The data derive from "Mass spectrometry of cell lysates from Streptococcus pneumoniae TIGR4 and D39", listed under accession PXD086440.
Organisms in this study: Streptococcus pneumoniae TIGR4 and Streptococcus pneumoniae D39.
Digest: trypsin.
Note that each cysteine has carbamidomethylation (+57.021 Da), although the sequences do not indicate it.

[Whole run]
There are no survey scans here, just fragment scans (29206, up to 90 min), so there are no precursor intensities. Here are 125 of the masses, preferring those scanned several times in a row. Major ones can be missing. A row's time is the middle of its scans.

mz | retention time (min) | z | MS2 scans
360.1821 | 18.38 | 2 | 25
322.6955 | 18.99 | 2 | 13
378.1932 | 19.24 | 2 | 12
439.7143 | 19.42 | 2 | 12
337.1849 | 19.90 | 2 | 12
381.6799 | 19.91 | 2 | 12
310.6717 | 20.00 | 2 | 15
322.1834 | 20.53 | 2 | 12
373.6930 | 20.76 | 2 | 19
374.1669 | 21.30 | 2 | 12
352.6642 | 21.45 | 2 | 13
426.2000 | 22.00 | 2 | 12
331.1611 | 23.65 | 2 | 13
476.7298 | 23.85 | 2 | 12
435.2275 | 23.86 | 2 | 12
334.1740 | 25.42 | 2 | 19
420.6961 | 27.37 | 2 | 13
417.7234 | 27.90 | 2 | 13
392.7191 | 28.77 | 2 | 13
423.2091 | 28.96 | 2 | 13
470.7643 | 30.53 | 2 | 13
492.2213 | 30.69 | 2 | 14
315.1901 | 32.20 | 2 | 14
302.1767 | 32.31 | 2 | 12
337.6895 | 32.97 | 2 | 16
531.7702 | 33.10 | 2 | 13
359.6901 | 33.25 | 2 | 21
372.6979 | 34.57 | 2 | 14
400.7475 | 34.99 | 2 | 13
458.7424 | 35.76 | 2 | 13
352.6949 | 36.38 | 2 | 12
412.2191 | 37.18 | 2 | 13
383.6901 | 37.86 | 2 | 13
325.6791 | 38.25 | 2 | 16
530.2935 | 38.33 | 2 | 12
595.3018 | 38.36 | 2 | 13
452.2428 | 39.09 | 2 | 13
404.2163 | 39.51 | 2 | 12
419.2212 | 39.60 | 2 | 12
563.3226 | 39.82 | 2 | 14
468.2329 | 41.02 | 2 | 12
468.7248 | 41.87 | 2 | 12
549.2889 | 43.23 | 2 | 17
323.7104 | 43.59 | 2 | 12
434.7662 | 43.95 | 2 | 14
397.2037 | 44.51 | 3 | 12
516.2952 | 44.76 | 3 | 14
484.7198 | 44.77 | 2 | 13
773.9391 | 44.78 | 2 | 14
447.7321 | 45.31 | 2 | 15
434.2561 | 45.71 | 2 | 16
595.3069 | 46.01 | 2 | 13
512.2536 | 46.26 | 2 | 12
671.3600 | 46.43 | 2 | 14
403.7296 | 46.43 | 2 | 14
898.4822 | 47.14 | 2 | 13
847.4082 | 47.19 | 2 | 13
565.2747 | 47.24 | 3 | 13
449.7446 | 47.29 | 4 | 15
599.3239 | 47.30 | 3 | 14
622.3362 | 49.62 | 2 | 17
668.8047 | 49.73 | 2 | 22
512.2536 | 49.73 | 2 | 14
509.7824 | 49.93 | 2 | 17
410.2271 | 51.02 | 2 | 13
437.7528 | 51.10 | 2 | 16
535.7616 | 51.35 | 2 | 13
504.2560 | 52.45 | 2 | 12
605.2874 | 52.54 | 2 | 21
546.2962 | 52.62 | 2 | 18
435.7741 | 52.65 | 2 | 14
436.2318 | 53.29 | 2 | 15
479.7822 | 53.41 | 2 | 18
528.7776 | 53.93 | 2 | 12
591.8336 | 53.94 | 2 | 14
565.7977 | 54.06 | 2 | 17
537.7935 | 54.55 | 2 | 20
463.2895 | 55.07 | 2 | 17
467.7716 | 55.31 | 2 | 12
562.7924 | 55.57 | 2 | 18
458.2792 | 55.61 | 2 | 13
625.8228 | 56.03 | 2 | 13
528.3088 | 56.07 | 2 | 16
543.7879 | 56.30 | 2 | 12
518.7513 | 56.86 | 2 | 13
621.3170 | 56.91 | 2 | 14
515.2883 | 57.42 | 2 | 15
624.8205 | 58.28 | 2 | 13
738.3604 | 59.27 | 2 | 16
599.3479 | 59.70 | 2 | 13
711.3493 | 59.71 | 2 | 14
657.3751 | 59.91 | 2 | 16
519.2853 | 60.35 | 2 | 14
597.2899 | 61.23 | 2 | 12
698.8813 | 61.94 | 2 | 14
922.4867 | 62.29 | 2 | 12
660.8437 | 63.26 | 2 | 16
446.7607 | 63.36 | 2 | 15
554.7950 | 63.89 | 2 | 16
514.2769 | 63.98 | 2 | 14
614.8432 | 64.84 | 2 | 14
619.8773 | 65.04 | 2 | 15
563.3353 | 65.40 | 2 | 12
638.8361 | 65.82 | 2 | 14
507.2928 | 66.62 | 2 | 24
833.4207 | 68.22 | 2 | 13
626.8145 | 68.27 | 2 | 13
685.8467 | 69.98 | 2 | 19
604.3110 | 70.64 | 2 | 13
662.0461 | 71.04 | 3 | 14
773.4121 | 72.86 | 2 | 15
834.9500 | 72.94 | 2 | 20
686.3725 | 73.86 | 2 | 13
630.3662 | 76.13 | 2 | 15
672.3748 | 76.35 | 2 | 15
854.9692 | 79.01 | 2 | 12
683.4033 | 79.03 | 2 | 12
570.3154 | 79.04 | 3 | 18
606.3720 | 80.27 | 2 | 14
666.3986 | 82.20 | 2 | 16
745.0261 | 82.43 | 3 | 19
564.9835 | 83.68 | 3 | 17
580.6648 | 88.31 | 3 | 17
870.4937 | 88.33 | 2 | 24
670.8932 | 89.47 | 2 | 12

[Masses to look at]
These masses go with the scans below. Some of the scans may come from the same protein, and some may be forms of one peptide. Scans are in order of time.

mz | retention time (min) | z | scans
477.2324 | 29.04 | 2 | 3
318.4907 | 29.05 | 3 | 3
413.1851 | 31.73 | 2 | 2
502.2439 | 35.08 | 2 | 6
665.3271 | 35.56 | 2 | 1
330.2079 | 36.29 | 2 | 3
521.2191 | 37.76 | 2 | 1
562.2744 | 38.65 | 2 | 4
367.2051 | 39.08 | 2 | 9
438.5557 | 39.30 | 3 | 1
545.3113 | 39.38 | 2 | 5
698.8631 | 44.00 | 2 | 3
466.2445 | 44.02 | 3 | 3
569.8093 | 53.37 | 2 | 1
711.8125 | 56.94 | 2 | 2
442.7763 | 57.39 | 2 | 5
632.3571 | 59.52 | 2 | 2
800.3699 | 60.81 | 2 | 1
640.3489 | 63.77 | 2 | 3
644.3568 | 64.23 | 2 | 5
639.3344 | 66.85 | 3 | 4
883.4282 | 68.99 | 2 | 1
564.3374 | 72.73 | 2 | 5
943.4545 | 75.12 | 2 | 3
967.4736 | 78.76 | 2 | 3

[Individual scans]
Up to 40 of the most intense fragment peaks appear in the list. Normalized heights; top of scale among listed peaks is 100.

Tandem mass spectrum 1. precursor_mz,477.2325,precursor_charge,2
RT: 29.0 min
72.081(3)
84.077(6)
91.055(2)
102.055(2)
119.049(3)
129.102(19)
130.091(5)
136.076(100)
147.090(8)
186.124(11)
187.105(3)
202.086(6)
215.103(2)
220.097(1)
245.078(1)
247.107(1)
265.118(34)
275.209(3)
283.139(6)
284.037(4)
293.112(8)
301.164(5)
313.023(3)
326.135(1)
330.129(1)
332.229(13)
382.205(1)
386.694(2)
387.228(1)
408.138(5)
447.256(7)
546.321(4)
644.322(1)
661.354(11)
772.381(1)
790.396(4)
Ions assigned: 72.081 [imm(V)] | 102.055 [imm(E)] | 129.102 [y1-18] | 136.076 [imm(Y)] | 186.124 [internal GK] | 215.103 [internal DV] | 245.078 [internal ED] | 265.118 [a2] | 275.209 [y2] | 293.112 [b2] | 330.129 [internal DVD] | 332.229 [y3] | 386.694 [y7-18^2] | 408.138 [b3] | 447.256 [y4] | 546.321 [y5] | 644.322 [y6-17] | 661.354 [y6] | 772.381 [y7-18] | 790.396 [y7]
Top candidate: YEDVDGKK
Estimated probability: 99%
Protein: Phosphoglycerate kinase (pgk, Q97S89)

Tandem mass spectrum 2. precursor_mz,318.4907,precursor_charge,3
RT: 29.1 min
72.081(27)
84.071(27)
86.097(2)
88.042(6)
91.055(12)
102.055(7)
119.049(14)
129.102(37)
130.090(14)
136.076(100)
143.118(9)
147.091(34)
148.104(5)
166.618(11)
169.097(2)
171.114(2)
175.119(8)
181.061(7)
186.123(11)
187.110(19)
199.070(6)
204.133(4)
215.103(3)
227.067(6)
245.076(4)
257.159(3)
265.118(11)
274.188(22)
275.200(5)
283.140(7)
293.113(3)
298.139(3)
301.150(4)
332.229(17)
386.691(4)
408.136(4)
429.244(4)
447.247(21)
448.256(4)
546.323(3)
Same neutral mass as scan 1, at another charge and at about the same time. Recurring here: that scan's b2, b3, y3 and y5.
Ions assigned: 72.081 [imm(V)] | 102.055 [imm(E)] | 129.102 [y1-18] | 136.076 [imm(Y)] | 166.618 [y3^2] | 265.118 [a2] | 293.113 [b2] | 301.150 [internal DGK] | 332.229 [y3] | 386.691 [y7-18^2] | 408.136 [b3] | 429.244 [y4-18] | 546.323 [y5]
Top candidate: YEDVDGKK
Estimated probability: 90%
Protein: Phosphoglycerate kinase (pgk, Q97S89)

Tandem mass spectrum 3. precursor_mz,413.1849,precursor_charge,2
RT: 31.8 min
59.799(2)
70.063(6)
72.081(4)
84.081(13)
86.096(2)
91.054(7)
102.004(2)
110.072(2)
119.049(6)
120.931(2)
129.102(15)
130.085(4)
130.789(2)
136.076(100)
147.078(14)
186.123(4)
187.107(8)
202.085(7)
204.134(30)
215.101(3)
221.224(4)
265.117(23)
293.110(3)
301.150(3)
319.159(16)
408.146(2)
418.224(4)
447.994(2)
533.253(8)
Against scan 2, this peptide measures about 128.10 Da lighter. Recurring here: scan 2's b2 and b3. Shifted by that mass: that scan's y3 to 204.134 (y2 here), y5 to 418.224 (y4 here).
Ions assigned: 72.081 [imm(V)] | 84.081 [imm(K-17)] | 129.102 [y1-18] | 130.085 [y1-17] | 136.076 [imm(Y)] | 186.123 [y2-18] | 187.107 [y2-17] | 204.134 [y2] | 215.101 [internal DV] | 265.117 [a2] | 293.110 [b2] | 301.150 [y3-18] | 319.159 [y3] | 408.146 [b3] | 418.224 [y4] | 533.253 [y5]
Top candidate: YEDVDGK
Estimated probability: 99%
Protein: Phosphoglycerate kinase (pgk, Q97S89)

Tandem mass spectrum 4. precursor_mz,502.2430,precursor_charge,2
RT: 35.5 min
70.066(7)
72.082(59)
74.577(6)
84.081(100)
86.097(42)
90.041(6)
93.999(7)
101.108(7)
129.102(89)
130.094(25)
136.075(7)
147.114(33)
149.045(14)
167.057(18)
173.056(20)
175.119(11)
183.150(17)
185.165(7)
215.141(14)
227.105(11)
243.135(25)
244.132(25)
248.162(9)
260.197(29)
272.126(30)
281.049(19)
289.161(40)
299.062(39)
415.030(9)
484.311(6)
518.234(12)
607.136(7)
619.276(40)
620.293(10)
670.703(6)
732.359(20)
Ions assigned: 72.082 [imm(V)] | 86.097 [imm(L/I)] | 173.056 [b2] | 175.119 [y1] | 244.132 [a3] | 272.126 [b3] | 289.161 [y2] | 518.234 [y4] | 619.276 [y5] | 732.359 [y6]
Top candidate: DGVITNDNR
Estimated probability: 99%
Protein: Phosphoglycerate kinase (pgk, Q97S89)

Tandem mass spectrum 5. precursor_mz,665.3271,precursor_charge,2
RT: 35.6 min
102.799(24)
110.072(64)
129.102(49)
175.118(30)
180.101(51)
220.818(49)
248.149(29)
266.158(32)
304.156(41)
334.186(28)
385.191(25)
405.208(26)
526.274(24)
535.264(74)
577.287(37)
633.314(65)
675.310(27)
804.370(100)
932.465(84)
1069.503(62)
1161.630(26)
Ions assigned: 110.072 [imm(H)] | 175.118 [y1] | 266.158 [internal HK] | 304.156 [y2] | 334.186 [b3-64] | 526.274 [b4] | 535.264 [y8^2] | 804.370 [y6] | 932.465 [y7]
Top candidate: IM(ox)HKEELEER
Estimated probability: 99%
Protein: Catabolite control protein A (ccpA, A0A0H2ZQ65)

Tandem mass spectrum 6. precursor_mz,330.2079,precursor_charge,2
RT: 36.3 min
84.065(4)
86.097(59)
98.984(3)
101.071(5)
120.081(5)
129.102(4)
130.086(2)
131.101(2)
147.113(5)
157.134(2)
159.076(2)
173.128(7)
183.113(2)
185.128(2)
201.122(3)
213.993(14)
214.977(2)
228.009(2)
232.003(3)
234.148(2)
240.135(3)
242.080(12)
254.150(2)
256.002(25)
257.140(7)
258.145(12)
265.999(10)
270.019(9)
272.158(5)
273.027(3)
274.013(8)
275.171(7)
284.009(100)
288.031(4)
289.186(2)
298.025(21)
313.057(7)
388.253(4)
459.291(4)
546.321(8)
Ions assigned: 86.097 [imm(L/I)] | 129.102 [y1-18] | 130.086 [y1-17] | 147.113 [y1] | 173.128 [a2] | 183.113 [b2-18] | 201.122 [b2] | 240.135 [internal SAV-18] | 254.150 [b3-18] | 258.145 [internal SAV] | 272.158 [b3] | 289.186 [y3] | 388.253 [y4] | 459.291 [y5] | 546.321 [y6]
Top candidate: ISAVAAK
Estimated probability: 55%
Other contenders: LASLGAK (confidence 30%); another sequence or form (confidence 15%)
Protein: Spermidine/putrescine import ATP-binding protein PotA (malK_1, A0A4J1W375), if the peptide is right

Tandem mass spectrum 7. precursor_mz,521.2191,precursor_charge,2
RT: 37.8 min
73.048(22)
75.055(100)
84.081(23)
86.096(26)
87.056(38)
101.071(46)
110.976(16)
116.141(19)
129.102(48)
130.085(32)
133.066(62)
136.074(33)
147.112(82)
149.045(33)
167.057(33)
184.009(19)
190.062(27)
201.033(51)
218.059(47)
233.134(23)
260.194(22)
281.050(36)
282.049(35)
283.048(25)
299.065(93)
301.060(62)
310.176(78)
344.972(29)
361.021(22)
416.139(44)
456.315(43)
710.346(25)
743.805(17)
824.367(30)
Ions assigned: 84.081 [imm(K-17)] | 87.056 [imm(N)] | 129.102 [y1-18] | 130.085 [y1-17] | 136.074 [imm(Y)] | 147.112 [y1] | 190.062 [a2] | 218.059 [b2] | 310.176 [y2] | 416.139 [internal NADD] | 710.346 [y6] | 824.367 [y7]
Top candidate: GCNADDVYK
Estimated probability: 99%
Protein: Phosphate acetyltransferase (pta, A0A0H2ZPD3)

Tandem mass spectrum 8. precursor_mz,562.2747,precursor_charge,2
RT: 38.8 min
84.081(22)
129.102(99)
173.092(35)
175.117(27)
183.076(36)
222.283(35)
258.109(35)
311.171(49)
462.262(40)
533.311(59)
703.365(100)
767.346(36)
Ions assigned: 173.092 [a2] | 175.117 [y1] | 183.076 [b2-18] | 258.109 [b3] | 462.262 [y4] | 533.311 [y5]
Top candidate: EAGVSM(ox)ATVSR
Estimated probability: 90%
Protein: Catabolite control protein A (ccpA, A0A0H2ZQ65)

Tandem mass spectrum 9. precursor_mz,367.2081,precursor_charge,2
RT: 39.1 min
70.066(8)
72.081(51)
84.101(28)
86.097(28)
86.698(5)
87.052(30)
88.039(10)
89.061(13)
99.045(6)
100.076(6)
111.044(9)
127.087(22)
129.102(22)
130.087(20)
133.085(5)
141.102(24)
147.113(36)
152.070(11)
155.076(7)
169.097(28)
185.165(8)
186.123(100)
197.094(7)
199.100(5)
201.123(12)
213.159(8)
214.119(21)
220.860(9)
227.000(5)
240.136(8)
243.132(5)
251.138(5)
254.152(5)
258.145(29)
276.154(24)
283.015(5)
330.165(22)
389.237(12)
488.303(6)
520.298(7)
Ions assigned: no ion series assigned
Top candidate: no confident match

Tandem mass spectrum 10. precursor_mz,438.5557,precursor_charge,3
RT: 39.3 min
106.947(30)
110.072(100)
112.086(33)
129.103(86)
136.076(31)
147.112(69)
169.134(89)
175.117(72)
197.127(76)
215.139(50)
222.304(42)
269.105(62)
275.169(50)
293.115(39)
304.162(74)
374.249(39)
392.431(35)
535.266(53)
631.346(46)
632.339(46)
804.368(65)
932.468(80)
Relative to scan 5, the neutral mass is about 15.99 Da lighter. The peaks in common include that scan's y1, y2, y6, y7 and y8^2.
Ions assigned: 110.072 [imm(H)] | 112.086 [imm(R-17)] | 175.117 [y1] | 304.162 [y2] | 535.266 [y8^2] | 804.368 [y6] | 932.468 [y7]
Top candidate: IMHKEELEER
Estimated probability: 99%
Protein: Catabolite control protein A (ccpA, A0A0H2ZQ65)

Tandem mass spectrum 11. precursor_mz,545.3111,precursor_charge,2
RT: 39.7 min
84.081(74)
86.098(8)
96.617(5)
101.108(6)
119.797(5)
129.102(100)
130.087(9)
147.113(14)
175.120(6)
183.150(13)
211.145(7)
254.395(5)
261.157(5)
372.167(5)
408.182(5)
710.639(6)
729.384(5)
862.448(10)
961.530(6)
Ions assigned: 84.081 [imm(K-17)] | 86.098 [imm(L/I)] | 101.108 [a1] | 129.102 [y1-18] | 130.087 [y1-17] | 147.113 [y1] | 211.145 [b2-17] | 862.448 [y8] | 961.530 [y9]
Top candidate: KVESGSIELK
Estimated probability: 90%
Protein: Sugar ABC transporter, ATP-binding protein (SP_0846, A0A0H2UPF8)

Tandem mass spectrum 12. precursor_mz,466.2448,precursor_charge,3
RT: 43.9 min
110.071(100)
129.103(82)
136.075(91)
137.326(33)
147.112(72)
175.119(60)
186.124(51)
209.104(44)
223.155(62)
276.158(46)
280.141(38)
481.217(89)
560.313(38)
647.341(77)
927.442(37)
Ions assigned: 110.071 [imm(H)] | 129.103 [y1-18] | 147.112 [y1] | 209.104 [b2] | 276.158 [y2] | 280.141 [b3] | 481.217 [b5] | 560.313 [y5] | 647.341 [y6]
Top candidate: AHASNVGISANVEK
Estimated probability: 99%
Protein: Phosphoglycerate kinase (pgk, Q97S89)

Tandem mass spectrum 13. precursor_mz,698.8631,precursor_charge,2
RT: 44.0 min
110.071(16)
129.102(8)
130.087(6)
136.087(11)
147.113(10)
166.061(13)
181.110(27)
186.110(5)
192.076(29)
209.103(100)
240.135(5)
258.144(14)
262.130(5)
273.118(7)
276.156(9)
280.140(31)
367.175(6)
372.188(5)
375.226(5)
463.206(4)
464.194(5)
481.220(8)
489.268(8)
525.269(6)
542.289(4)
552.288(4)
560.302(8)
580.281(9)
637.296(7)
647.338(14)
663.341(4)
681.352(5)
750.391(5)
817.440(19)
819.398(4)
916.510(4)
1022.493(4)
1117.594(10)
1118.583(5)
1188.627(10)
The same neutral mass as scan 12, at another charge and at about the same time. The peaks in common include scan 12's b2, b3, b5, y1, y2, y5 and y6.
Ions assigned: 110.071 [imm(H)] | 129.102 [y1-18] | 130.087 [y1-17] | 147.113 [y1] | 181.110 [a2] | 209.103 [b2] | 258.144 [y2-18] | 262.130 [b3-18] | 273.118 [internal ASN] | 276.156 [y2] | 280.140 [b3] | 367.175 [b4] | 372.188 [internal ASNV] | 375.226 [y3] | 463.206 [b5-18] | 464.194 [b5-17] | 481.220 [b5] | 489.268 [y4] | 542.289 [y5-18] | 552.288 [b12-18^2] | 560.302 [y5] | 580.281 [b6] | 637.296 [b7] | 647.338 [y6] | 663.341 [y13^2] | 750.391 [b8] | 817.440 [y8] | 819.398 [b9-18] | 916.510 [y9] | 1022.493 [b11] | 1117.594 [y11] | 1188.627 [y12]
Top candidate: AHASNVGISANVEK
Estimated probability: 99%
Protein: Phosphoglycerate kinase (pgk, Q97S89)

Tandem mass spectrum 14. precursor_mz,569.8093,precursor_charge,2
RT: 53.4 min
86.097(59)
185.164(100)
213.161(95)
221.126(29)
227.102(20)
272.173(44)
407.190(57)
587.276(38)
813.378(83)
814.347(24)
Ions assigned: 86.097 [imm(L/I)] | 185.164 [a2] | 213.161 [b2] | 227.102 [internal PE] | 272.173 [y2] | 407.190 [y7^2] | 587.276 [y5] | 813.378 [y7]
Top candidate: IVLPEGEEPR
Estimated probability: 90%
Protein: Phosphate acetyltransferase (pta, A0A0H2ZPD3)

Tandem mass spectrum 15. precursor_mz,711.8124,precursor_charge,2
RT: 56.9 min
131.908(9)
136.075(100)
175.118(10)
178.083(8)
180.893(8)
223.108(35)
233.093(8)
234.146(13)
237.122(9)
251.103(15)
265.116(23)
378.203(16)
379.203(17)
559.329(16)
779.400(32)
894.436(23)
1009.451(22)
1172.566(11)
Ions assigned: 136.075 [imm(Y)] | 175.118 [y1] | 223.108 [a2] | 233.093 [b2-18] | 251.103 [b2] | 559.329 [y5] | 779.400 [y7] | 894.436 [y8] | 1009.451 [y9]
Top candidate: YSYDDGYALAER
Estimated probability: 99%
Protein: Catabolite control protein A (ccpA, A0A0H2ZQ65)

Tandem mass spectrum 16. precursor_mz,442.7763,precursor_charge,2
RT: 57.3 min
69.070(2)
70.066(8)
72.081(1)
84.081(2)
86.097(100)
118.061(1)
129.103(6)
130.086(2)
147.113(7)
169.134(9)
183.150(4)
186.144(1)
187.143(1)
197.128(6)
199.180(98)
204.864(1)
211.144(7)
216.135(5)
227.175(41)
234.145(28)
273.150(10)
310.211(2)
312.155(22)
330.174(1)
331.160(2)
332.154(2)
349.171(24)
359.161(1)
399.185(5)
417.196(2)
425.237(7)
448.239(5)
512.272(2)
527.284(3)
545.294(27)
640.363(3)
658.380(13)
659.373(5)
Ions assigned: 70.066 [imm(P)] | 72.081 [imm(V)] | 84.081 [imm(K-17)] | 86.097 [imm(L/I)] | 129.103 [y1-18] | 130.086 [y1-17] | 147.113 [y1] | 169.134 [internal PV-28] | 183.150 [internal LP-28] | 197.128 [internal PV] | 199.180 [a2] | 211.144 [internal LP] | 216.135 [y2-18] | 227.175 [b2] | 234.145 [y2] | 273.150 [y5^2] | 310.211 [internal LPV] | 312.155 [internal PVD] | 331.160 [y3-18] | 349.171 [y3] | 399.185 [internal PVDS] | 425.237 [internal LPVD] | 448.239 [y4] | 527.284 [y5-18] | 545.294 [y5] | 640.363 [y6-18] | 658.380 [y6]
Top candidate: LILPVDSK
Estimated probability: 99%
Protein: Phosphoglycerate kinase (pgk, Q97S89)

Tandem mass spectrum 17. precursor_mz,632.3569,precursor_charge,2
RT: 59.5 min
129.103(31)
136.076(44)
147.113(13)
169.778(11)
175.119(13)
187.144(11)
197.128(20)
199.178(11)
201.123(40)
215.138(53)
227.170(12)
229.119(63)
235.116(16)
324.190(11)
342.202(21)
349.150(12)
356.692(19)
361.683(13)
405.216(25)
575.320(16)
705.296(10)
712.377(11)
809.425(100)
Ions assigned: 175.119 [y1] | 187.144 [internal LT-28] | 197.128 [internal LT-18] | 201.123 [a2] | 215.138 [internal LT] | 229.119 [b2] | 324.190 [b3-18] | 342.202 [b3] | 356.692 [y6^2] | 405.216 [y3] | 575.320 [y5] | 712.377 [y6] | 809.425 [y7]
Top candidate: EVLLPHGLTER
Estimated probability: 99%
Protein: Catabolite control protein A (ccpA, A0A0H2ZQ65)

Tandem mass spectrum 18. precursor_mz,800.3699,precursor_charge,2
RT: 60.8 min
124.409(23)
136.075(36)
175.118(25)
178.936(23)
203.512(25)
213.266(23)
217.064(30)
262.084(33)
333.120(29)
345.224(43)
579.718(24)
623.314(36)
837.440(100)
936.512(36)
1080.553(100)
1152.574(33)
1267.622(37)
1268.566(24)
Ions assigned: 136.075 [imm(Y)] | 175.118 [y1] | 262.084 [b2] | 333.120 [b3] | 345.224 [y3] | 623.314 [y5] | 837.440 [y7] | 936.512 [y8] | 1152.574 [y10] | 1267.622 [y11]
Top candidate: M(ox)NADDTVTIYDVAR
Estimated probability: 99%
Protein: Catabolite control protein A (ccpA, A0A0H2ZQ65)

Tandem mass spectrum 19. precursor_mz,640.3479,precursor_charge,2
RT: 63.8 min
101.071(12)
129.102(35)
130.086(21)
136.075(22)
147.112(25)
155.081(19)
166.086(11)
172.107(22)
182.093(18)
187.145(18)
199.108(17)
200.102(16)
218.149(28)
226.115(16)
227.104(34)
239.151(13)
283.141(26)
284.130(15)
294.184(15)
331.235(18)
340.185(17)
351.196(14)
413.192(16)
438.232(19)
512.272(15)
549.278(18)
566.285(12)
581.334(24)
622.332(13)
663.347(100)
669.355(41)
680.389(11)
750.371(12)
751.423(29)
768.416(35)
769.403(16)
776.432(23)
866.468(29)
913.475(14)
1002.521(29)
Ions assigned: 101.071 [a1] | 129.102 [y1-18] | 130.086 [y1-17] | 136.075 [imm(Y)] | 147.112 [y1] | 172.107 [a2] | 182.093 [b2-18] | 200.102 [b2] | 218.149 [y2] | 283.141 [b3-18] | 331.235 [y3] | 581.334 [y5] | 680.389 [y6] | 751.423 [y7] | 866.468 [y8]
Top candidate: QATIDAVSYLAK
Estimated probability: 99%
Protein: Catabolite control protein A (ccpA, A0A0H2ZQ65)
Likely interfering peptide: KQPDSLVM(ox)PEIPQGSFK (3+), giving 438.232 [y4] | 663.347 [y6] | 669.355 [b6] | 776.432 [y7] | 1002.521 [y9]

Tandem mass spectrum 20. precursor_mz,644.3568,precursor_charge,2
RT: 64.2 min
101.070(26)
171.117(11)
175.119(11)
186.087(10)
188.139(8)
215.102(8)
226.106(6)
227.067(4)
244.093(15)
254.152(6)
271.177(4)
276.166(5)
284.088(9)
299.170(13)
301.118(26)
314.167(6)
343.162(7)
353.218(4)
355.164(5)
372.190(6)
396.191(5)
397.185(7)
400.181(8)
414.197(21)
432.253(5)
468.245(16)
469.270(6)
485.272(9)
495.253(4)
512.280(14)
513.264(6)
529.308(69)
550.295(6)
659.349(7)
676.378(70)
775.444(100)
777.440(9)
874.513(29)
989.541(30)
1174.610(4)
Ions assigned: 101.070 [imm(Q)] | 175.119 [y1] | 186.087 [internal GQ] | 215.102 [internal DV] | 244.093 [internal QD] | 271.177 [a3] | 276.166 [y2] | 299.170 [b3] | 343.162 [internal QDV] | 396.191 [b4-18] | 400.181 [internal GQDV] | 414.197 [b4] | 432.253 [y4] | 485.272 [a5] | 495.253 [b5-18] | 512.280 [y5-17] | 513.264 [b5] | 529.308 [y5] | 550.295 [y10-18^2] | 659.349 [y6-17] | 676.378 [y6] | 775.444 [y7] | 874.513 [y8] | 989.541 [y9] | 1174.610 [y11]
Top candidate: LGQDVVFPGVTR
Estimated probability: 99%
Protein: Phosphoglycerate kinase (pgk, Q97S89)

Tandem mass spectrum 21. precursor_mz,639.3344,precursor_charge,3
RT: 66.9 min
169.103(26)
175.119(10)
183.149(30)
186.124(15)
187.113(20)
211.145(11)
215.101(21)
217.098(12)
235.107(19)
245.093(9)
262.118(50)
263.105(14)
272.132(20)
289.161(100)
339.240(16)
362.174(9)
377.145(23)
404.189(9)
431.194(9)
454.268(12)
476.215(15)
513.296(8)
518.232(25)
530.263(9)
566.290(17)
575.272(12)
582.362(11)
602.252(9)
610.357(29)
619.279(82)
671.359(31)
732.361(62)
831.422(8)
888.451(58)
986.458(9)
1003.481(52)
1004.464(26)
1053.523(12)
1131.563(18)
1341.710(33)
Relative to scan 4, the neutral mass is about 912.51 Da heavier. Shared peaks include that scan's y1, y2, y4, y5 and y6.
Ions assigned: 175.119 [y1] | 183.149 [internal PL-28] | 211.145 [internal PL] | 215.101 [b2] | 262.118 [internal FN] | 272.132 [y2-17] | 289.161 [y2] | 339.240 [internal PLK] | 362.174 [b3] | 377.145 [internal DFN] | 404.189 [y3] | 454.268 [internal PLKD] | 476.215 [b4] | 518.232 [y4] | 566.290 [y10^2] | 575.272 [b5] | 602.252 [y5-17] | 610.357 [internal PLKDGV] | 619.279 [y5] | 671.359 [y12^2] | 732.361 [y6] | 831.422 [y7] | 888.451 [y8] | 986.458 [y9-17] | 1003.481 [y9] | 1131.563 [y10] | 1341.710 [y12]
Top candidate: VDFNVPLKDGVITNDNR
Estimated probability: 99%
Protein: Phosphoglycerate kinase (pgk, Q97S89)

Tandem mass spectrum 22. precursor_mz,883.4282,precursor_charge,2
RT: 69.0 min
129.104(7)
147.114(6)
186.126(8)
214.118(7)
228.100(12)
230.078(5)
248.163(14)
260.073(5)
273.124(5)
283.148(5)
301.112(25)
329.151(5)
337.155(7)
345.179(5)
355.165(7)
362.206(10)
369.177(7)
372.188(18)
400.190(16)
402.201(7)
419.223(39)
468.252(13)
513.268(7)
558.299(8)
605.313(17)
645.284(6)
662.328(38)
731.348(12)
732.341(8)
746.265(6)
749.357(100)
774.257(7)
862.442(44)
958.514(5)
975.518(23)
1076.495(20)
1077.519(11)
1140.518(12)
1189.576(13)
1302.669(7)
Ions assigned: 129.104 [y1-18] | 147.114 [y1] | 273.124 [a3] | 301.112 [b3] | 400.190 [b4] | 513.268 [b5] | 558.299 [y4] | 1140.518 [y10]
Top candidate: ADNVLIGGGM(ox)TYTFYK
Estimated probability: 90%
Protein: Phosphoglycerate kinase (pgk, Q97S89)

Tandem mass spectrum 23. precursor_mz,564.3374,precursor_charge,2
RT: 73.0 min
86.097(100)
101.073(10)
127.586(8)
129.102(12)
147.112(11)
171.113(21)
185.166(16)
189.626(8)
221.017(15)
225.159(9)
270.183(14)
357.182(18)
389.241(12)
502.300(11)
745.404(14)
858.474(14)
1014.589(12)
Ions assigned: 86.097 [imm(L/I)] | 129.102 [y1-18] | 147.112 [y1] | 171.113 [b2] | 270.183 [b3] | 389.241 [y3] | 745.404 [y6] | 1014.589 [y9]
Top candidate: IGVIENLLEK
Estimated probability: 99%
Protein: Phosphoglycerate kinase (pgk, Q97S89)

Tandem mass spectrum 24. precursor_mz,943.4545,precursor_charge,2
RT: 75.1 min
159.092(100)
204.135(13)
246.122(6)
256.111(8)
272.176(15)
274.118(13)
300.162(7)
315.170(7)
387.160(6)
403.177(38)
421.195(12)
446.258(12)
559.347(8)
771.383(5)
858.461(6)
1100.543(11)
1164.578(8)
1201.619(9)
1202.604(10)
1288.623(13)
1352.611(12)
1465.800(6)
Ions assigned: 159.092 [imm(W)] | 204.135 [y2] | 256.111 [internal SW-18] | 274.118 [internal SW] | 315.170 [y3-18] | 403.177 [b3-18] | 421.195 [b3] | 446.258 [y4] | 559.347 [y5] | 858.461 [y8-64] | 1164.578 [y12] | 1201.619 [y13-64] | 1352.611 [y14]
Top candidate: FSWISTGGGASM(ox)ELLEGK
Estimated probability: 90%
Protein: Phosphoglycerate kinase (pgk, Q97S89)

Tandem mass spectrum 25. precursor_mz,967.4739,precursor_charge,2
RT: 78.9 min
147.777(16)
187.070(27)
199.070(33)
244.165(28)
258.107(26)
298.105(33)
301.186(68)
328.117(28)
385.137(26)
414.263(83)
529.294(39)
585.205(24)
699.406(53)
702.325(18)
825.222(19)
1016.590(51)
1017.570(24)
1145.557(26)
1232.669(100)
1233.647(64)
Ions assigned: 187.070 [internal EG] | 199.070 [b2-18] | 244.165 [y2] | 258.107 [internal GEA] | 301.186 [y3] | 328.117 [b3-18] | 385.137 [b4-18] | 414.263 [y4] | 529.294 [y5] | 585.205 [b6-18] | 699.406 [y7] | 1016.590 [y10] | 1232.669 [y12]
Top candidate: DTEGEAVSEGFLGLDIGPK
Estimated probability: 90%
Protein: Phosphoglycerate kinase (pgk, Q97S89)

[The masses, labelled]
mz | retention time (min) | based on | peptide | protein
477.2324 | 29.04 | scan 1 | YEDVDGKK | pgk
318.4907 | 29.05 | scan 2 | YEDVDGKK | pgk
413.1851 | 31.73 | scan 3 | YEDVDGK | pgk
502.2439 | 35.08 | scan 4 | DGVITNDNR | pgk
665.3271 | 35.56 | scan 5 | IM(ox)HKEELEER | ccpA
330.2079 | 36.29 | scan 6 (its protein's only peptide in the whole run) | ISAVAAK (uncertain) | Spermidine/putrescine import ATP-binding protein PotA (A0A4J1W375), if the peptide is right (rests on one peptide)
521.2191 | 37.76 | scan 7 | GCNADDVYK | pta
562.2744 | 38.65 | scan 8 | EAGVSM(ox)ATVSR | ccpA
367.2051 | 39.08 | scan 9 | unknown | -
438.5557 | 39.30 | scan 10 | IMHKEELEER | ccpA
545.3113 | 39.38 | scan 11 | KVESGSIELK | Sugar ABC transporter, ATP-binding protein (A0A0H2UPF8)
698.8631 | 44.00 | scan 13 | AHASNVGISANVEK | pgk
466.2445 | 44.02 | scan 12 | AHASNVGISANVEK | pgk
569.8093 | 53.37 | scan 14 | IVLPEGEEPR | pta
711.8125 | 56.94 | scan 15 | YSYDDGYALAER | ccpA
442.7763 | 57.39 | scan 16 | LILPVDSK | pgk
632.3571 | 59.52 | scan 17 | EVLLPHGLTER | ccpA
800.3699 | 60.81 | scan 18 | M(ox)NADDTVTIYDVAR | ccpA
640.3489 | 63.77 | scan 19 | QATIDAVSYLAK | ccpA
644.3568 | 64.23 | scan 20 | LGQDVVFPGVTR | pgk
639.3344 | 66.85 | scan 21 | VDFNVPLKDGVITNDNR | pgk
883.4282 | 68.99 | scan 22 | ADNVLIGGGM(ox)TYTFYK | pgk
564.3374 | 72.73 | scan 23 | IGVIENLLEK | pgk
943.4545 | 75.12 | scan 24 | FSWISTGGGASM(ox)ELLEGK | pgk
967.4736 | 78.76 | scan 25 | DTEGEAVSEGFLGLDIGPK | pgk

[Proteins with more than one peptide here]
- Scans 1, 2, 3, 4, 12, 13, 16, 20, 21, 22, 23, 24 and 25: 11 peptides of Phosphoglycerate kinase (pgk, Q97S89). These scans cover residues 20-36, 85-96, 120-127, 158-171, 209-234, 264-271, 284-302 and 370-387 of its 398 residues.
- Scans 5, 8, 10, 15, 17, 18 and 19: 6 peptides of Catabolite control protein A (ccpA, A0A0H2ZQ65). These scans cover residues 1-25, 167-178, 224-235 and 309-329 of its 336 residues.
- Scans 7 and 14: 2 peptides of Phosphate acetyltransferase (pta, A0A0H2ZPD3). These scans cover residues 18-27 and 304-312 of its 324 residues.